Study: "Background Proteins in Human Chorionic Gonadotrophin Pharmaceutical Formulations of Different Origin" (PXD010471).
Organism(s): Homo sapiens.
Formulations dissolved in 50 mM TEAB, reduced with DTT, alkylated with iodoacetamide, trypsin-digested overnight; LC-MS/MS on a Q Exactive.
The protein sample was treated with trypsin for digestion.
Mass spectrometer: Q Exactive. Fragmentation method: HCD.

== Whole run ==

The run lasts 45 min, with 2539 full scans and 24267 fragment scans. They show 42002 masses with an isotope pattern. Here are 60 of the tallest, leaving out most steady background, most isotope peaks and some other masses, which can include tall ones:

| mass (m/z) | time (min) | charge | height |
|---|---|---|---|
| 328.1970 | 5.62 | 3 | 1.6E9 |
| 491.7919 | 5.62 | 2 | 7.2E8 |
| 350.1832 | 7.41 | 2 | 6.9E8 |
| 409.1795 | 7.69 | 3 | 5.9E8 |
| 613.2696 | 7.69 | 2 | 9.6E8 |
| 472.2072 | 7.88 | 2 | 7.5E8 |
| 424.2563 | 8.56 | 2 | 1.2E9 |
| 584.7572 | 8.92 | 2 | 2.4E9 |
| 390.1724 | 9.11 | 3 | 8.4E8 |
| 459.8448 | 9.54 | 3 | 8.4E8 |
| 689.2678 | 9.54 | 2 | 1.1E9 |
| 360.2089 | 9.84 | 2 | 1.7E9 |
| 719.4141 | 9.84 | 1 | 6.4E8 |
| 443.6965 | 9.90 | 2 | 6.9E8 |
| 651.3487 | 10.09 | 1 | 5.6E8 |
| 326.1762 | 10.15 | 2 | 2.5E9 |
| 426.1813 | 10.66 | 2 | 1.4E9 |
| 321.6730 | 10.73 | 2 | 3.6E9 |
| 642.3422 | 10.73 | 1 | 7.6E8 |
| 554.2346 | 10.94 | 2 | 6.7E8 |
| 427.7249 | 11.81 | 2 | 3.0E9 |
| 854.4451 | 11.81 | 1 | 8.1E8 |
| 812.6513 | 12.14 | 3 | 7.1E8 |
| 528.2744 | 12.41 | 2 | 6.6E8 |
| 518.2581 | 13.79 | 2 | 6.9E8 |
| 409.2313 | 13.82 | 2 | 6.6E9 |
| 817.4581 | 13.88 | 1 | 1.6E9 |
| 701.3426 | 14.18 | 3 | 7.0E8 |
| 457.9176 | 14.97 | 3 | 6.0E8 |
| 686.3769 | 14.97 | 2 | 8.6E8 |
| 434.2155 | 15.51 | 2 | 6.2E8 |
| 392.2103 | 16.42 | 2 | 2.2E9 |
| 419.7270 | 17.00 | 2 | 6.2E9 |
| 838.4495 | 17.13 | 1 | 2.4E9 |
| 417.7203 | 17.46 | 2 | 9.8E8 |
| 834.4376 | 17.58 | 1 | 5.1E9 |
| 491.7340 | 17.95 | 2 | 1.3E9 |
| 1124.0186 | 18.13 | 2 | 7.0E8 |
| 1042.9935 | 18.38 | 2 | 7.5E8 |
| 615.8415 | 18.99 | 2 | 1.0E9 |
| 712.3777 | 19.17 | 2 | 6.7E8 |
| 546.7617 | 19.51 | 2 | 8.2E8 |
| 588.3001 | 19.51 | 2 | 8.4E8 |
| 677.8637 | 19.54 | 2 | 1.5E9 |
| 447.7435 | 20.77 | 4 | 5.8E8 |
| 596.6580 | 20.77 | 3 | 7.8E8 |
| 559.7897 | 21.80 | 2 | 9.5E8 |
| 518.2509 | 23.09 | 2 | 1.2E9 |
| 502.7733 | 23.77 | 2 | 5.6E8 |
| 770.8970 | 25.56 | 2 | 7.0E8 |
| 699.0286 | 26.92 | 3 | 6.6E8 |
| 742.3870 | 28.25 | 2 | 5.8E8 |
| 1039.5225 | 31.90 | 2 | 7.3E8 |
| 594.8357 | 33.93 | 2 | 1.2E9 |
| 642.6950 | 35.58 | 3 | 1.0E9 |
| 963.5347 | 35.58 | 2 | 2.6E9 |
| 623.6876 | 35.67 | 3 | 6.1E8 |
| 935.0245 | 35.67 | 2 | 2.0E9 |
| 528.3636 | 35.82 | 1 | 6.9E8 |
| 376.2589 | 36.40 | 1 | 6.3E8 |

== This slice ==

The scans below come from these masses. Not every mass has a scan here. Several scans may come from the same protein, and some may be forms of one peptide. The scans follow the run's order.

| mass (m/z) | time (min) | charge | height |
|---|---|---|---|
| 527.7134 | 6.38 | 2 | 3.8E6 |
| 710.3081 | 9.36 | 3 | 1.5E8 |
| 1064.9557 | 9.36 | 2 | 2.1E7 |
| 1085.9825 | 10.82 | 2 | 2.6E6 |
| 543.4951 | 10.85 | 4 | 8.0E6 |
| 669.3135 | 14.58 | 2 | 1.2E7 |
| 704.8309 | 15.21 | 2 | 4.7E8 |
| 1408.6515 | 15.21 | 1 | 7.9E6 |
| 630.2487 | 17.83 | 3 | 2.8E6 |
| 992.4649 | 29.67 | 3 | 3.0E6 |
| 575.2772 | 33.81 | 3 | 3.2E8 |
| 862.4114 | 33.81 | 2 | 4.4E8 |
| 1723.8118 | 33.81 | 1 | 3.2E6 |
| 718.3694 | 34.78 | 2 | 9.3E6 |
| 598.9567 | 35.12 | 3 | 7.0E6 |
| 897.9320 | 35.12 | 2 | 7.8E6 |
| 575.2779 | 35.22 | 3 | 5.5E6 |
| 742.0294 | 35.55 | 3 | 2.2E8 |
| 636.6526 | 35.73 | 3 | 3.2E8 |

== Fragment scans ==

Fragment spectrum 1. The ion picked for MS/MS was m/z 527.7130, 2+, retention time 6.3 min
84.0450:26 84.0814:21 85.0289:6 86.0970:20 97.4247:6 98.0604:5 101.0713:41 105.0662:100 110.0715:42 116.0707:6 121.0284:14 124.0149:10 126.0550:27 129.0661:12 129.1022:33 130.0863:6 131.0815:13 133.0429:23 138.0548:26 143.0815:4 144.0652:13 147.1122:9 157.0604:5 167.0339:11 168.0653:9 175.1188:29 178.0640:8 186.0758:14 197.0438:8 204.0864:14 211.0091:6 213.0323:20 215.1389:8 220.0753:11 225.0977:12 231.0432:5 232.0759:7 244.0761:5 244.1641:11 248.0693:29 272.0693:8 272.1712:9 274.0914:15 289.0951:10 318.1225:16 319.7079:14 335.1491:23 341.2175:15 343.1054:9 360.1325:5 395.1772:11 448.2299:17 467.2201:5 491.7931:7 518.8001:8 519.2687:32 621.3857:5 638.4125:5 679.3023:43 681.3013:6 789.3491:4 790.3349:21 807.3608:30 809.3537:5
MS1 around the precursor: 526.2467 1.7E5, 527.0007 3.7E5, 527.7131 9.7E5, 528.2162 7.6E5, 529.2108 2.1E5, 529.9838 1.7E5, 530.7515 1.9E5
Match: SC[Carbamidomethyl]QC[Carbamidomethyl]ALC[Carbamidomethyl]R - almost certain
From: Choriogonadotropin subunit beta variant 2 (CGB2, Q6NT52) (or a close relative)
Ions assigned: immonium Q-NH3 84.0450; immonium L/I 86.0970; immonium Q 101.0713; immonium C(cam) 133.0429; y1+ 175.1188; a2+ 220.0753; b2+ 248.0693; y2-NH3+ 318.1225; y2+ 335.1491; internal QC[Carbamidomethyl]A 360.1325; y3+ 448.2299; y4+ 519.2687; y5+ 679.3023; y6-NH3+ 790.3349; y6+ 807.3608

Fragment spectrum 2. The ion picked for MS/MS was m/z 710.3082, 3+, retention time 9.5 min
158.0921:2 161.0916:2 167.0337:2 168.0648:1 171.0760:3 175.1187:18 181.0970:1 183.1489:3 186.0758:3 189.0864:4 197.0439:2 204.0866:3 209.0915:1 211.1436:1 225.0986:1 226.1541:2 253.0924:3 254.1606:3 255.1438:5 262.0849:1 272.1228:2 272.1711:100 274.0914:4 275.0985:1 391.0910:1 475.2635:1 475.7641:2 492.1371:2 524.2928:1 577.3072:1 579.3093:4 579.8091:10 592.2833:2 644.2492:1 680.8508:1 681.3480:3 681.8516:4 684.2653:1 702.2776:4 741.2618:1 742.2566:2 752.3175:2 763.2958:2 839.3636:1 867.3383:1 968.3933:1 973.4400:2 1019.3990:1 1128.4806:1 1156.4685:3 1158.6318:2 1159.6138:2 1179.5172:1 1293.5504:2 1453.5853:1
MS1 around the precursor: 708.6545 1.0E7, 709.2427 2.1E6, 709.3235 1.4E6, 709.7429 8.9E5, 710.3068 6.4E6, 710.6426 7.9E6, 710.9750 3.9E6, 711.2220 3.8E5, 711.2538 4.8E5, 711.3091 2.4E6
Match: STTDC[Carbamidomethyl]GGPKDHPLTC[Carbamidomethyl]DDPR - highly likely
From: Choriogonadotropin subunit beta variant 2 (CGB2, Q6NT52) (or a close relative)
Ions assigned: y1-NH3+ 158.0921; a2+ 161.0916; b2-H2O+ 171.0760; y1+ 175.1187; internal PL-CO 183.1489; b2+ 189.0864; internal PL 211.1436; internal DH-CO 225.0986; internal PK 226.1541; internal DH 253.0924; y2-H2O+ 254.1606; y2-NH3+ 255.1438; internal TC[Carbamidomethyl] 262.0849; b3-H2O+ 272.1228; y2+ 272.1711; internal C[Carbamidomethyl]DD 391.0910; internal TC[Carbamidomethyl]DD 492.1371; y5-H2O+ 644.2492; internal PLTC[Carbamidomethyl]DD 702.2776; y6+ 763.2958; y8+ 973.4400; b10+ 1019.3990; b11+ 1156.4685

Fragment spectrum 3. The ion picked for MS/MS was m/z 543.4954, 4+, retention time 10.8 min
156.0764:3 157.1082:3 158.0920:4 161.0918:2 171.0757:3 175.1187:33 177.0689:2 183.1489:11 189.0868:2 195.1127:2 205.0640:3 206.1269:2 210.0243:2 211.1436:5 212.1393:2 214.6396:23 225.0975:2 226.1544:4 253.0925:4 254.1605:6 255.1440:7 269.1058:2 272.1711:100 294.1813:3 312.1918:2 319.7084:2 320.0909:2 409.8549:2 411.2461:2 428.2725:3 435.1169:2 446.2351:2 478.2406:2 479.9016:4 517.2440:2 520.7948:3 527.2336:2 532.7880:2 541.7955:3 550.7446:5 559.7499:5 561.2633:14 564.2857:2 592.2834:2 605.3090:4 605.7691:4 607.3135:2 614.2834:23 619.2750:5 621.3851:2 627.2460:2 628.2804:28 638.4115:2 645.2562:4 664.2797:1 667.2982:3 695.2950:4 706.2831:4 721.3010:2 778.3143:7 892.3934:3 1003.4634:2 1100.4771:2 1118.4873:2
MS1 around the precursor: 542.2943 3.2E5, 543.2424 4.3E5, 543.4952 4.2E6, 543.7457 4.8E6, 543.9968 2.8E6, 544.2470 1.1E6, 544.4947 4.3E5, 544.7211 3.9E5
Match: RSTTDCGGPKDHPLTCDDPR - almost certain
From: Choriogonadotropin subunit beta variant 2 (CGB2, Q6NT52) (or a close relative)
Ions assigned: y1-H2O+ 157.1082; y1-NH3+ 158.0920; internal ST-CO 161.0918; internal ST-H2O 171.0757; y1+ 175.1187; internal TC-CO 177.0689; internal PL-CO 183.1489; internal ST 189.0868; internal TC 205.0640; internal PL 211.1436; internal DH-CO 225.0975; internal PK 226.1544; internal DH 253.0925; y2-H2O+ 254.1605; y2-NH3+ 255.1440; y2+ 272.1711; internal PLT-H2O 294.1813; internal PLT 312.1918; internal TDC 320.0909; internal TCDD 435.1169; b4+ 446.2351; internal PKDH 478.2406; b11-H2O++ 550.7446; b11++ 559.7499; b5+ 561.2633; b12-H2O++ 619.2750; b12++ 628.2804; internal PLTCDD 645.2562; b6+ 664.2797; y6+ 706.2831; b7+ 721.3010; b8+ 778.3143; b10+ 1003.4634; b11-H2O+ 1100.4771; b11+ 1118.4873

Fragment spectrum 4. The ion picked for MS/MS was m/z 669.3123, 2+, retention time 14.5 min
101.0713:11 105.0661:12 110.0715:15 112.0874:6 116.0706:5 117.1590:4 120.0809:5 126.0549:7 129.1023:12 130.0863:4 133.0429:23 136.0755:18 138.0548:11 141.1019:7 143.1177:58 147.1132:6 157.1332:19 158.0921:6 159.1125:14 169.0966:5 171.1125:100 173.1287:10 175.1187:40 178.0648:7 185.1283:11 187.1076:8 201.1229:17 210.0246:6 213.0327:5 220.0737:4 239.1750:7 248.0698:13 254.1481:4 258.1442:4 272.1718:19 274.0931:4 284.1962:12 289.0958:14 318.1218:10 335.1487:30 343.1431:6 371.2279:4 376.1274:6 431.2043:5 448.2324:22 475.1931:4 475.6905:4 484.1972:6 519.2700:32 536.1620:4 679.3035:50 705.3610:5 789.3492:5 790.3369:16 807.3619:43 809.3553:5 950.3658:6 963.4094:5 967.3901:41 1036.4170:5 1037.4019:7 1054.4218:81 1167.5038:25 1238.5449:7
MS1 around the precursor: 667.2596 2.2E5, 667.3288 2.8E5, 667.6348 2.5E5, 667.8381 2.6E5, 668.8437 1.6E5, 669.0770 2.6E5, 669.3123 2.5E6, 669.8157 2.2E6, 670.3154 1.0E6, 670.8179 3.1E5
Relative to scan 1, this peptide measures about 283.20 Da heavier. Recurring here: scan 1's y1+, y2+, y3+, y4+, y5+ and y6+.
Match: VALSC[Carbamidomethyl]QC[Carbamidomethyl]ALC[Carbamidomethyl]R - almost certain
From: Choriogonadotropin subunit beta variant 2 (CGB2, Q6NT52) (or a close relative)
Ions assigned: immonium Q 101.0713; immonium R-NH3 112.0874; immonium C(cam) 133.0429; a2+ 143.1177; internal AL-CO 157.1332; y1-NH3+ 158.0921; b2+ 171.1125; internal LS-CO 173.1287; y1+ 175.1187; internal AL 185.1283; internal LS 201.1229; internal SC[Carbamidomethyl]-CO 220.0737; internal SC[Carbamidomethyl] 248.0698; b3+ 284.1962; internal C[Carbamidomethyl]Q 289.0958; y2-NH3+ 318.1218; y2+ 335.1487; b4+ 371.2279; internal SC[Carbamidomethyl]Q 376.1274; y3-NH3+ 431.2043; y3+ 448.2324; y7++ 484.1972; y4+ 519.2700; internal SC[Carbamidomethyl]QC[Carbamidomethyl] 536.1620; y5+ 679.3035; y6-NH3+ 790.3369; y6+ 807.3619; y7-NH3+ 950.3658; y7+ 967.3901; y8-H2O+ 1036.4170; y8-NH3+ 1037.4019; y8+ 1054.4218; y9+ 1167.5038; y10+ 1238.5449

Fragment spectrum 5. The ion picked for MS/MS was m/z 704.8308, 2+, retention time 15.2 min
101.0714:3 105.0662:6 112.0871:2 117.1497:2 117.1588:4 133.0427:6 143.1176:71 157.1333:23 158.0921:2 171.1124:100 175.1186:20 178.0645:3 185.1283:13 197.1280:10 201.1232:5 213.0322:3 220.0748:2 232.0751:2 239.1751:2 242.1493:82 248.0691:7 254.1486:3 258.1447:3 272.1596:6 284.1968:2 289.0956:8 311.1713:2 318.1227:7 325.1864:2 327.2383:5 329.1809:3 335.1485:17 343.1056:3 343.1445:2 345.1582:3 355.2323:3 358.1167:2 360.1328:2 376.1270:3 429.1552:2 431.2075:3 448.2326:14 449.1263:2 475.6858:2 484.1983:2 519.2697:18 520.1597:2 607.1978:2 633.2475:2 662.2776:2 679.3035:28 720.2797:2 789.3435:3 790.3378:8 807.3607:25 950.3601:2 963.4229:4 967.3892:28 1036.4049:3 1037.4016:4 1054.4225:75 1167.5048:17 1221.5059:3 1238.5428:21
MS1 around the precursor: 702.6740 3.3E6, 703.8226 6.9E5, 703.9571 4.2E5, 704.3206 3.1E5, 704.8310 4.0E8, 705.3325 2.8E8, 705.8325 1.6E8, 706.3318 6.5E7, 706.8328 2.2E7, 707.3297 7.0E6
Against scan 4, this peptide measures about 71.04 Da heavier. The peaks in common include scan 4's y4+, y5+, y6+, y7+, y7++, y8+, y9+ and y10+. Moved by the same mass: scan 4's b2+ to 242.1493 (b3+ here), b3+ to 355.2323 (b4+ here).
Match: AVALSC[Carbamidomethyl]QC[Carbamidomethyl]ALC[Carbamidomethyl]R - almost certain
From: Choriogonadotropin subunit beta variant 2 (CGB2, Q6NT52) (or a close relative)
Ions assigned: immonium Q 101.0714; immonium R-NH3 112.0871; immonium C(cam) 133.0427; a2+ 143.1176; internal AL-CO 157.1333; y1-NH3+ 158.0921; b2+ 171.1124; y1+ 175.1186; internal AL 185.1283; internal LS 201.1232; internal SC[Carbamidomethyl]-CO 220.0748; internal C[Carbamidomethyl]A 232.0751; b3+ 242.1493; internal SC[Carbamidomethyl] 248.0691; internal ALS-H2O 254.1486; internal ALS 272.1596; internal VAL 284.1968; internal C[Carbamidomethyl]Q 289.0956; y2-NH3+ 318.1227; a4+ 327.2383; y2+ 335.1485; internal C[Carbamidomethyl]AL 345.1582; b4+ 355.2323; internal SC[Carbamidomethyl]Q-H2O 358.1167; internal QC[Carbamidomethyl]A 360.1328; internal SC[Carbamidomethyl]Q 376.1270; y3-NH3+ 431.2075; y3+ 448.2326; internal C[Carbamidomethyl]QC[Carbamidomethyl] 449.1263; y7-NH3++ 475.6858; y7++ 484.1983; y4+ 519.2697; internal C[Carbamidomethyl]QC[Carbamidomethyl]A 520.1597; y5-NH3+ 662.2776; y5+ 679.3035; y6-NH3+ 790.3378; y6+ 807.3607; y7-NH3+ 950.3601; y7+ 967.3892; y8-H2O+ 1036.4049; y8-NH3+ 1037.4016; y8+ 1054.4225; y9+ 1167.5048; y10-NH3+ 1221.5059; y10+ 1238.5428

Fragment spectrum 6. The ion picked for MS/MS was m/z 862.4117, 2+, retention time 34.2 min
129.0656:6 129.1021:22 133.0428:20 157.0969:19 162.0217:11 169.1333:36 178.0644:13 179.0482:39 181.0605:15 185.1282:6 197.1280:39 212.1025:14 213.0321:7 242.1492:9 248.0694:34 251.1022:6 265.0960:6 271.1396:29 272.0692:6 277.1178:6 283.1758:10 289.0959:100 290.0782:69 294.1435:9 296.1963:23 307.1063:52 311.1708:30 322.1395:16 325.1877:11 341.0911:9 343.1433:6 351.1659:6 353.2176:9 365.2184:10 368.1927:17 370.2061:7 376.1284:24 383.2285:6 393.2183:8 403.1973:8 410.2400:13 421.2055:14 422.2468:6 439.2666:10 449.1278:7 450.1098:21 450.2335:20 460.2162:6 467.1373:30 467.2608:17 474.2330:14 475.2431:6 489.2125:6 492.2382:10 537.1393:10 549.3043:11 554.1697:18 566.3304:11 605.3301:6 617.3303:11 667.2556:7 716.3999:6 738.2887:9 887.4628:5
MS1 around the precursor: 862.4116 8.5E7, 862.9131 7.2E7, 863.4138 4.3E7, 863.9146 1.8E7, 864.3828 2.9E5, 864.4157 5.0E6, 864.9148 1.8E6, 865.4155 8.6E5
Match: GVNPVVSYAVALSC[Carbamidomethyl]QC[Carbamidomethyl] - almost certain
From: Choriogonadotropin subunit beta variant 2 (CGB2, Q6NT52) (or a close relative)
Ions assigned: a2+ 129.1021; immonium C(cam) 133.0428; b2+ 157.0969; y1+ 179.0482; internal AVA 242.1492; b3+ 271.1396; y2-H2O+ 289.0959; y2-NH3+ 290.0782; internal PVV 296.1963; y2+ 307.1063; internal VNP 311.1708; internal SYA 322.1395; b4-NH3+ 351.1659; b4+ 368.1927; internal SC[Carbamidomethyl]Q 376.1284; internal PVVS 383.2285; internal VNPV 410.2400; internal VSYA 421.2055; a5+ 439.2666; y3-H2O+ 449.1278; y3-NH3+ 450.1098; b5-NH3+ 450.2335; y3+ 467.1373; b5+ 467.2608; internal LSC[Carbamidomethyl]Q 489.2125; y4-NH3+ 537.1393; b6-NH3+ 549.3043; y4+ 554.1697; b6+ 566.3304; internal PVVSYA 617.3303; y5+ 667.2556; y6+ 738.2887; b9+ 887.4628

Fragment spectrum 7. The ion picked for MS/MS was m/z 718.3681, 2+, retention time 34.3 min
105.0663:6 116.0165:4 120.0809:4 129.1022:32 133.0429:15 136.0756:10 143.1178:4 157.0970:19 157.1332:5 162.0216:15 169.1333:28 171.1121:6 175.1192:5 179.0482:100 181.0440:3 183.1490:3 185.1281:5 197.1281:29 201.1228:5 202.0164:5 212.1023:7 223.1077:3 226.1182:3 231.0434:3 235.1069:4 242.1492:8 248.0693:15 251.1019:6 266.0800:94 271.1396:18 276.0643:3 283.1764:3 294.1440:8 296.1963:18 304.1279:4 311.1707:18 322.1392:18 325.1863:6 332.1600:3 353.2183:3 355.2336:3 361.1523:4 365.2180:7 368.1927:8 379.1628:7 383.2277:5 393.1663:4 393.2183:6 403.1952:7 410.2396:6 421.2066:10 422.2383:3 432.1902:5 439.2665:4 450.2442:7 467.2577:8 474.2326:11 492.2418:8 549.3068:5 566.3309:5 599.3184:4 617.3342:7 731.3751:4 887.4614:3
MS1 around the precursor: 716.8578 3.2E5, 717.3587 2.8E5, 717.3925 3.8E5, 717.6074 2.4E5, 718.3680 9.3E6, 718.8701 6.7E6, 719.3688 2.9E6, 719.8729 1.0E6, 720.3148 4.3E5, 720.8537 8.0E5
Relative to scan 6, this peptide measures about 288.09 Da lighter. The peaks in common include scan 6's b2+, b3+, b4+, b5+, b6+, b9+ and y1+. Moved by the same mass: scan 6's y4+ to 266.0800 (y2+ here), y5+ to 379.1628 (y3+ here).
Match: GVNPVVSYAVALSC[Carbamidomethyl] - almost certain
From: Choriogonadotropin subunit beta variant 2 (CGB2, Q6NT52) (or a close relative)
Ions assigned: a2+ 129.1022; immonium C(cam) 133.0429; immonium Y 136.0756; internal AV-CO 143.1178; b2+ 157.0970; internal AL-CO 157.1332; internal PV-CO 169.1333; internal AV 171.1121; y1+ 179.0482; internal AL 185.1281; internal PV 197.1281; internal LS 201.1228; internal NP 212.1023; internal SY-CO 223.1077; internal YA 235.1069; internal AVA 242.1492; y2-H2O+ 248.0693; internal SY 251.1019; y2+ 266.0800; b3+ 271.1396; internal PVV 296.1963; internal SYA-H2O 304.1279; internal VNP 311.1707; internal SYA 322.1392; internal AVAL 355.2336; y3-H2O+ 361.1523; b4+ 368.1927; y3+ 379.1628; internal PVVS 383.2277; internal VNPV 410.2396; internal VSYA 421.2066; y4-H2O+ 432.1902; a5+ 439.2665; b5+ 467.2577; b6-NH3+ 549.3068; b6+ 566.3309; b9+ 887.4614

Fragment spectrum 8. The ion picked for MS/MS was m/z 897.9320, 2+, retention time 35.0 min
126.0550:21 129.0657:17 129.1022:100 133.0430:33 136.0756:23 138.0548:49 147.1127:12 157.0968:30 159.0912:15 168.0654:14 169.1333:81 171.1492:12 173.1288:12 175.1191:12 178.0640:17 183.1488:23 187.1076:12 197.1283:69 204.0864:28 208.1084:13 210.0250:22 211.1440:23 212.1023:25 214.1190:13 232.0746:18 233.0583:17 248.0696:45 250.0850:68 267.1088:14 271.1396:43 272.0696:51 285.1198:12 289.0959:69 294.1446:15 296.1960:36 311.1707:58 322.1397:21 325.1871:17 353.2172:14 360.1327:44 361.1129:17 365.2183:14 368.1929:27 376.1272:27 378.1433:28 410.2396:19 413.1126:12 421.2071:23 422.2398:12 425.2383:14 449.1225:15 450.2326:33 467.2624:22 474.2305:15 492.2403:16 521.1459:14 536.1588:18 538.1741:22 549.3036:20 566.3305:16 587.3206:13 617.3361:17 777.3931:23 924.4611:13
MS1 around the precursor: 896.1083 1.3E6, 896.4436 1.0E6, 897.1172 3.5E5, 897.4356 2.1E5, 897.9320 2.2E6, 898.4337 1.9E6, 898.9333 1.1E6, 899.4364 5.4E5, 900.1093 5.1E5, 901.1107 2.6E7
Compared with scan 6, this peptide measures about 71.04 Da heavier. Recurring here: that scan's b2+, b3+, b4+, b5+ and b6+. Moved by the same mass: that scan's y1+ to 250.0850 (y2+ here), y2+ to 378.1433 (y3+ here), y3+ to 538.1741 (y4+ here).
Match: GVNPVVSYAVALSC[Carbamidomethyl]QC[Carbamidomethyl]A - almost certain
From: Choriogonadotropin subunit beta variant 2 (CGB2, Q6NT52) (or a close relative)
Ions assigned: a2+ 129.1022; immonium C(cam) 133.0430; immonium Y 136.0756; b2+ 157.0968; y2-H2O+ 232.0746; y2+ 250.0850; b3+ 271.1396; internal PVV 296.1960; internal VNP 311.1707; internal SYA 322.1397; y3-H2O+ 360.1327; y3-NH3+ 361.1129; b4+ 368.1929; internal SC[Carbamidomethyl]Q 376.1272; y3+ 378.1433; internal VNPV 410.2396; internal VSYA 421.2071; b5-NH3+ 450.2326; b5+ 467.2624; y4-NH3+ 521.1459; internal SC[Carbamidomethyl]QC[Carbamidomethyl] 536.1588; y4+ 538.1741; b6-NH3+ 549.3036; b6+ 566.3305

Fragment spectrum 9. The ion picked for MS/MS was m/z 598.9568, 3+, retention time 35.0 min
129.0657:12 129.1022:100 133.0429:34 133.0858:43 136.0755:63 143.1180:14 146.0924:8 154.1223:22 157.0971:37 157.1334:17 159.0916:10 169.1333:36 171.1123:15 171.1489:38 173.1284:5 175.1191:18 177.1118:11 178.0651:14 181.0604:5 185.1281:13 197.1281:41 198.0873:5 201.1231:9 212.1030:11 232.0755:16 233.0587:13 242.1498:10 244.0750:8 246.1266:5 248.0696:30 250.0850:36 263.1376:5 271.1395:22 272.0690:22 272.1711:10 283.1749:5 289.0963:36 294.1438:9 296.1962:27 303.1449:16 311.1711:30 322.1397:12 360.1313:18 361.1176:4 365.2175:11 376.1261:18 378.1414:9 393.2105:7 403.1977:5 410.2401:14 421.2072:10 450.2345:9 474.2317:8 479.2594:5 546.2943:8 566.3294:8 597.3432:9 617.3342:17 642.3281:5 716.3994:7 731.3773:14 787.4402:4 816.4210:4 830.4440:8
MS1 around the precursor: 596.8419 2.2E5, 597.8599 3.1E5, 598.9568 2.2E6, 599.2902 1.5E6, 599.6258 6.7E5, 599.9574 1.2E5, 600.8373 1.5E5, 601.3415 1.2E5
Same neutral mass as scan 8, at another charge and at about the same time. Recurring here: that scan's b2+, b3+, b6+, y2+ and y3+.
Match: GVNPVVSYAVALSC[Carbamidomethyl]QC[Carbamidomethyl]A - highly likely
From: Choriogonadotropin subunit beta variant 2 (CGB2, Q6NT52) (or a close relative)
Ions assigned: a2+ 129.1022; immonium C(cam) 133.0429; immonium Y 136.0755; b2+ 157.0971; y2-H2O+ 232.0755; internal AVA 242.1498; y2+ 250.0850; b3+ 271.1395; internal PVV 296.1962; internal VNP 311.1711; internal SYA 322.1397; y3-H2O+ 360.1313; y3-NH3+ 361.1176; internal SC[Carbamidomethyl]Q 376.1261; y3+ 378.1414; internal VNPV 410.2401; internal VSYA 421.2072; b5-NH3+ 450.2345; internal PVVSY 546.2943; b6+ 566.3294; b8+ 816.4210

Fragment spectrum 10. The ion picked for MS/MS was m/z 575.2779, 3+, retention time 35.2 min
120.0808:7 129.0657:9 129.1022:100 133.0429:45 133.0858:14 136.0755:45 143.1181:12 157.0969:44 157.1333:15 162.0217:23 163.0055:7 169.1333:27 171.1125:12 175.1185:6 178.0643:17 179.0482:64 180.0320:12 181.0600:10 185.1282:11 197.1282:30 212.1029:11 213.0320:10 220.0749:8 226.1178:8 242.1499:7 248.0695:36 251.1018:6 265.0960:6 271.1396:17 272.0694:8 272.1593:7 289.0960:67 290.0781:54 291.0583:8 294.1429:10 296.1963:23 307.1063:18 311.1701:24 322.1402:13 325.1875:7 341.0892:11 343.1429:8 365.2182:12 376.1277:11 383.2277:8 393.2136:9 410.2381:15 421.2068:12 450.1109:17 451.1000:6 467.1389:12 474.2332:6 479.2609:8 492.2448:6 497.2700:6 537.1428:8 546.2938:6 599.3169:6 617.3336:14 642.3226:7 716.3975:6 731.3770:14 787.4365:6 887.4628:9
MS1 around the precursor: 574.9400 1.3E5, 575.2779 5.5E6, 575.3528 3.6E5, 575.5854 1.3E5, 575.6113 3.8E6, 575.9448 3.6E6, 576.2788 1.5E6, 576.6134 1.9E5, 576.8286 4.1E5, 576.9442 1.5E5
Same neutral mass as scan 6, in a different charge state. Shared peaks include that scan's b2+, b3+, b9+, y1+, y2+ and y3+.
Match: GVNPVVSYAVALSC[Carbamidomethyl]QC[Carbamidomethyl] - highly likely
From: Choriogonadotropin subunit beta variant 2 (CGB2, Q6NT52) (or a close relative)
Ions assigned: a2+ 129.1022; immonium C(cam) 133.0429; immonium Y 136.0755; b2+ 157.0969; y1+ 179.0482; internal AVA 242.1499; b3+ 271.1396; internal ALS 272.1593; y2-H2O+ 289.0960; y2-NH3+ 290.0781; internal PVV 296.1963; y2+ 307.1063; internal VNP 311.1701; internal SYA 322.1402; internal SC[Carbamidomethyl]Q 376.1277; internal PVVS 383.2277; internal VNPV 410.2381; internal VSYA 421.2068; y3-NH3+ 450.1109; y3+ 467.1389; y4-NH3+ 537.1428; internal PVVSY 546.2938; b9+ 887.4628

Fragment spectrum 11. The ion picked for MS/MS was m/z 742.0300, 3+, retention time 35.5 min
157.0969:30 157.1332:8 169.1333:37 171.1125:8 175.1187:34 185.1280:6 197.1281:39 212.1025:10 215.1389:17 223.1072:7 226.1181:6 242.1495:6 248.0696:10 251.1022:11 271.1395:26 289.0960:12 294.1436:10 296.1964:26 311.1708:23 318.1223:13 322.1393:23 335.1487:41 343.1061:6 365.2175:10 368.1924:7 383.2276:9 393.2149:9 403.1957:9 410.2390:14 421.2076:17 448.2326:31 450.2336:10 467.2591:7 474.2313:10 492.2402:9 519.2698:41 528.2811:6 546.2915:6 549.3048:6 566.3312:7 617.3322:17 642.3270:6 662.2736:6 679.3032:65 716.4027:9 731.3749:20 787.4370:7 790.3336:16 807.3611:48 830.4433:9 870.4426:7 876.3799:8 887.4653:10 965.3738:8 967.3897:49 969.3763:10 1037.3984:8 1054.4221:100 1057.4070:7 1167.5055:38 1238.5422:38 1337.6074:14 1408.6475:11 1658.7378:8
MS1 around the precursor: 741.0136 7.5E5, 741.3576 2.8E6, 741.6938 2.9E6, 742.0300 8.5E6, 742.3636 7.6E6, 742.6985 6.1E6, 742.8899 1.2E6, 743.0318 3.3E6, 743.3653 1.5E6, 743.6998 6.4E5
Compared with scan 8, the neutral mass is about 429.22 Da heavier. Recurring here: scan 8's b2+, b3+, b4+, b5+ and b6+. Shifted by that mass: scan 8's y2+ to 679.3032 (y5+ here), y3+ to 807.3611 (y6+ here), y4+ to 967.3897 (y7+ here).
Match: GVNPVVSYAVALSC[Carbamidomethyl]QC[Carbamidomethyl]ALC[Carbamidomethyl]R - almost certain
From: Choriogonadotropin subunit beta variant 2 (CGB2, Q6NT52) (or a close relative)
Ions assigned: b2+ 157.0969; internal AL-CO 157.1332; internal PV-CO 169.1333; internal AV 171.1125; y1+ 175.1187; internal AL 185.1280; internal PV 197.1281; internal NP 212.1025; internal SY-CO 223.1072; internal AVA 242.1495; internal SC[Carbamidomethyl] 248.0696; internal SY 251.1022; b3+ 271.1395; internal C[Carbamidomethyl]Q 289.0960; internal PVV 296.1964; internal VNP 311.1708; y2-NH3+ 318.1223; internal SYA 322.1393; y2+ 335.1487; b4+ 368.1924; internal PVVS 383.2276; internal VNPV 410.2390; internal VSYA 421.2076; y3+ 448.2326; b5-NH3+ 450.2336; b5+ 467.2591; y4+ 519.2698; internal PVVSY 546.2915; b6-NH3+ 549.3048; b6+ 566.3312; internal PVVSYA 617.3322; y5-NH3+ 662.2736; y5+ 679.3032; y6-NH3+ 790.3336; y6+ 807.3611; b9-NH3+ 870.4426; b9+ 887.4653; y7+ 967.3897; y8-NH3+ 1037.3984; y8+ 1054.4221; y9+ 1167.5055; y10+ 1238.5422; y11+ 1337.6074; y12+ 1408.6475; y14+ 1658.7378

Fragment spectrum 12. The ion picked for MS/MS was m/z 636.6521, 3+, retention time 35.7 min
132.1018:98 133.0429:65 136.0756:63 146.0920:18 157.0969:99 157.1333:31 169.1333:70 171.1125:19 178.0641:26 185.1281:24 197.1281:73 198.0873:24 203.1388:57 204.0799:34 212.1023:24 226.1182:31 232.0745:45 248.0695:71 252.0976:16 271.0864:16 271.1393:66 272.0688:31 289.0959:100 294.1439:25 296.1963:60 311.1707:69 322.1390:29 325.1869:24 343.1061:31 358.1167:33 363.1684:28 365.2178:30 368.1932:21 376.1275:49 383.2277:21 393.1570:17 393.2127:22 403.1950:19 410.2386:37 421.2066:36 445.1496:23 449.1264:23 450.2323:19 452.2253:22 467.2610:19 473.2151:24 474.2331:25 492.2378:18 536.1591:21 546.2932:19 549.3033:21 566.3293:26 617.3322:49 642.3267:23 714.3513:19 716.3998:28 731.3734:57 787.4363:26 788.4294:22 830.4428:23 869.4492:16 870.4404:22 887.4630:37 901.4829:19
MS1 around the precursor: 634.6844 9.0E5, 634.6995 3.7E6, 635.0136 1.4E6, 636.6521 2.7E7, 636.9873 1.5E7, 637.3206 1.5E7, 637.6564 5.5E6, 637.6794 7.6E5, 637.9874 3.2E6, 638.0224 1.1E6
Against scan 8, this peptide measures about 113.09 Da heavier. Shared peaks include that scan's b2+, b3+, b4+, b5+ and b6+. Shifted by that mass: scan 8's y2+ to 363.1684 (y3+ here).
Match: GVNPVVSYAVALSC[Carbamidomethyl]QC[Carbamidomethyl]AL - almost certain
From: Choriogonadotropin subunit beta variant 2 (CGB2, Q6NT52) (or a close relative)
Ions assigned: y1+ 132.1018; immonium C(cam) 133.0429; immonium Y 136.0756; b2+ 157.0969; y2-H2O+ 185.1281; y2+ 203.1388; b3+ 271.1393; internal PVV 296.1963; internal VNP 311.1707; internal SYA 322.1390; internal SC[Carbamidomethyl]Q-H2O 358.1167; y3+ 363.1684; b4+ 368.1932; internal SC[Carbamidomethyl]Q 376.1275; internal PVVS 383.2277; internal VNPV 410.2386; internal VSYA 421.2066; internal C[Carbamidomethyl]QC[Carbamidomethyl] 449.1264; b5-NH3+ 450.2323; b5+ 467.2610; y4-H2O+ 473.2151; internal SC[Carbamidomethyl]QC[Carbamidomethyl] 536.1591; internal PVVSY 546.2932; b6-NH3+ 549.3033; b6+ 566.3293; internal PVVSYA 617.3322; b9-H2O+ 869.4492; b9-NH3+ 870.4404; b9+ 887.4630

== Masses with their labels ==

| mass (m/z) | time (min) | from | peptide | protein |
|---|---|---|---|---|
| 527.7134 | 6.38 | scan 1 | SC[Carbamidomethyl]QC[Carbamidomethyl]ALC[Carbamidomethyl]R | CGB2 (or a close relative) |
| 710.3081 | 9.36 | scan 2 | STTDC[Carbamidomethyl]GGPKDHPLTC[Carbamidomethyl]DDPR | CGB2 (or a close relative) |
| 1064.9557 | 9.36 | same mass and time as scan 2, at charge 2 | STTDC[Carbamidomethyl]GGPKDHPLTC[Carbamidomethyl]DDPR | CGB2 (or a close relative) |
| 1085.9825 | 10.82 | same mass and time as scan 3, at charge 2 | RSTTDCGGPKDHPLTCDDPR | CGB2 (or a close relative) |
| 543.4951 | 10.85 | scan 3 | RSTTDCGGPKDHPLTCDDPR | CGB2 (or a close relative) |
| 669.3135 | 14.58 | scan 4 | VALSC[Carbamidomethyl]QC[Carbamidomethyl]ALC[Carbamidomethyl]R | CGB2 (or a close relative) |
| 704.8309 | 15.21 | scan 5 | AVALSC[Carbamidomethyl]QC[Carbamidomethyl]ALC[Carbamidomethyl]R | CGB2 (or a close relative) |
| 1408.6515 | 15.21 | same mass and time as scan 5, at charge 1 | AVALSC[Carbamidomethyl]QC[Carbamidomethyl]ALC[Carbamidomethyl]R | CGB2 (or a close relative) |
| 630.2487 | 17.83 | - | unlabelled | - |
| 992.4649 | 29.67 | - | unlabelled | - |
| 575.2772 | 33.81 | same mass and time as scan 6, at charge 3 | GVNPVVSYAVALSC[Carbamidomethyl]QC[Carbamidomethyl] | CGB2 (or a close relative) |
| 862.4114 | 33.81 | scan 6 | GVNPVVSYAVALSC[Carbamidomethyl]QC[Carbamidomethyl] | CGB2 (or a close relative) |
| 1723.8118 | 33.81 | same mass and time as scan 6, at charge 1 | GVNPVVSYAVALSC[Carbamidomethyl]QC[Carbamidomethyl] | CGB2 (or a close relative) |
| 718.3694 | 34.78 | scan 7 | GVNPVVSYAVALSC[Carbamidomethyl] | CGB2 (or a close relative) |
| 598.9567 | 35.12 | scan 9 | GVNPVVSYAVALSC[Carbamidomethyl]QC[Carbamidomethyl]A | CGB2 (or a close relative) |
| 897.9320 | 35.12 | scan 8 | GVNPVVSYAVALSC[Carbamidomethyl]QC[Carbamidomethyl]A | CGB2 (or a close relative) |
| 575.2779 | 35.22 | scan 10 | GVNPVVSYAVALSC[Carbamidomethyl]QC[Carbamidomethyl] | CGB2 (or a close relative) |
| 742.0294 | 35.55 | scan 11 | GVNPVVSYAVALSC[Carbamidomethyl]QC[Carbamidomethyl]ALC[Carbamidomethyl]R | CGB2 (or a close relative) |
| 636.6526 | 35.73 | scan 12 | GVNPVVSYAVALSC[Carbamidomethyl]QC[Carbamidomethyl]AL | CGB2 (or a close relative) |

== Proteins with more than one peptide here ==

- Scans 1, 2, 3, 4, 5, 6, 7, 8, 9, 10, 11 and 12: 10 peptides of Choriogonadotropin subunit beta variant 2 (CGB2, Q6NT52). These scans cover residues 93-132 of its 163 residues. Each could also come from a close relative.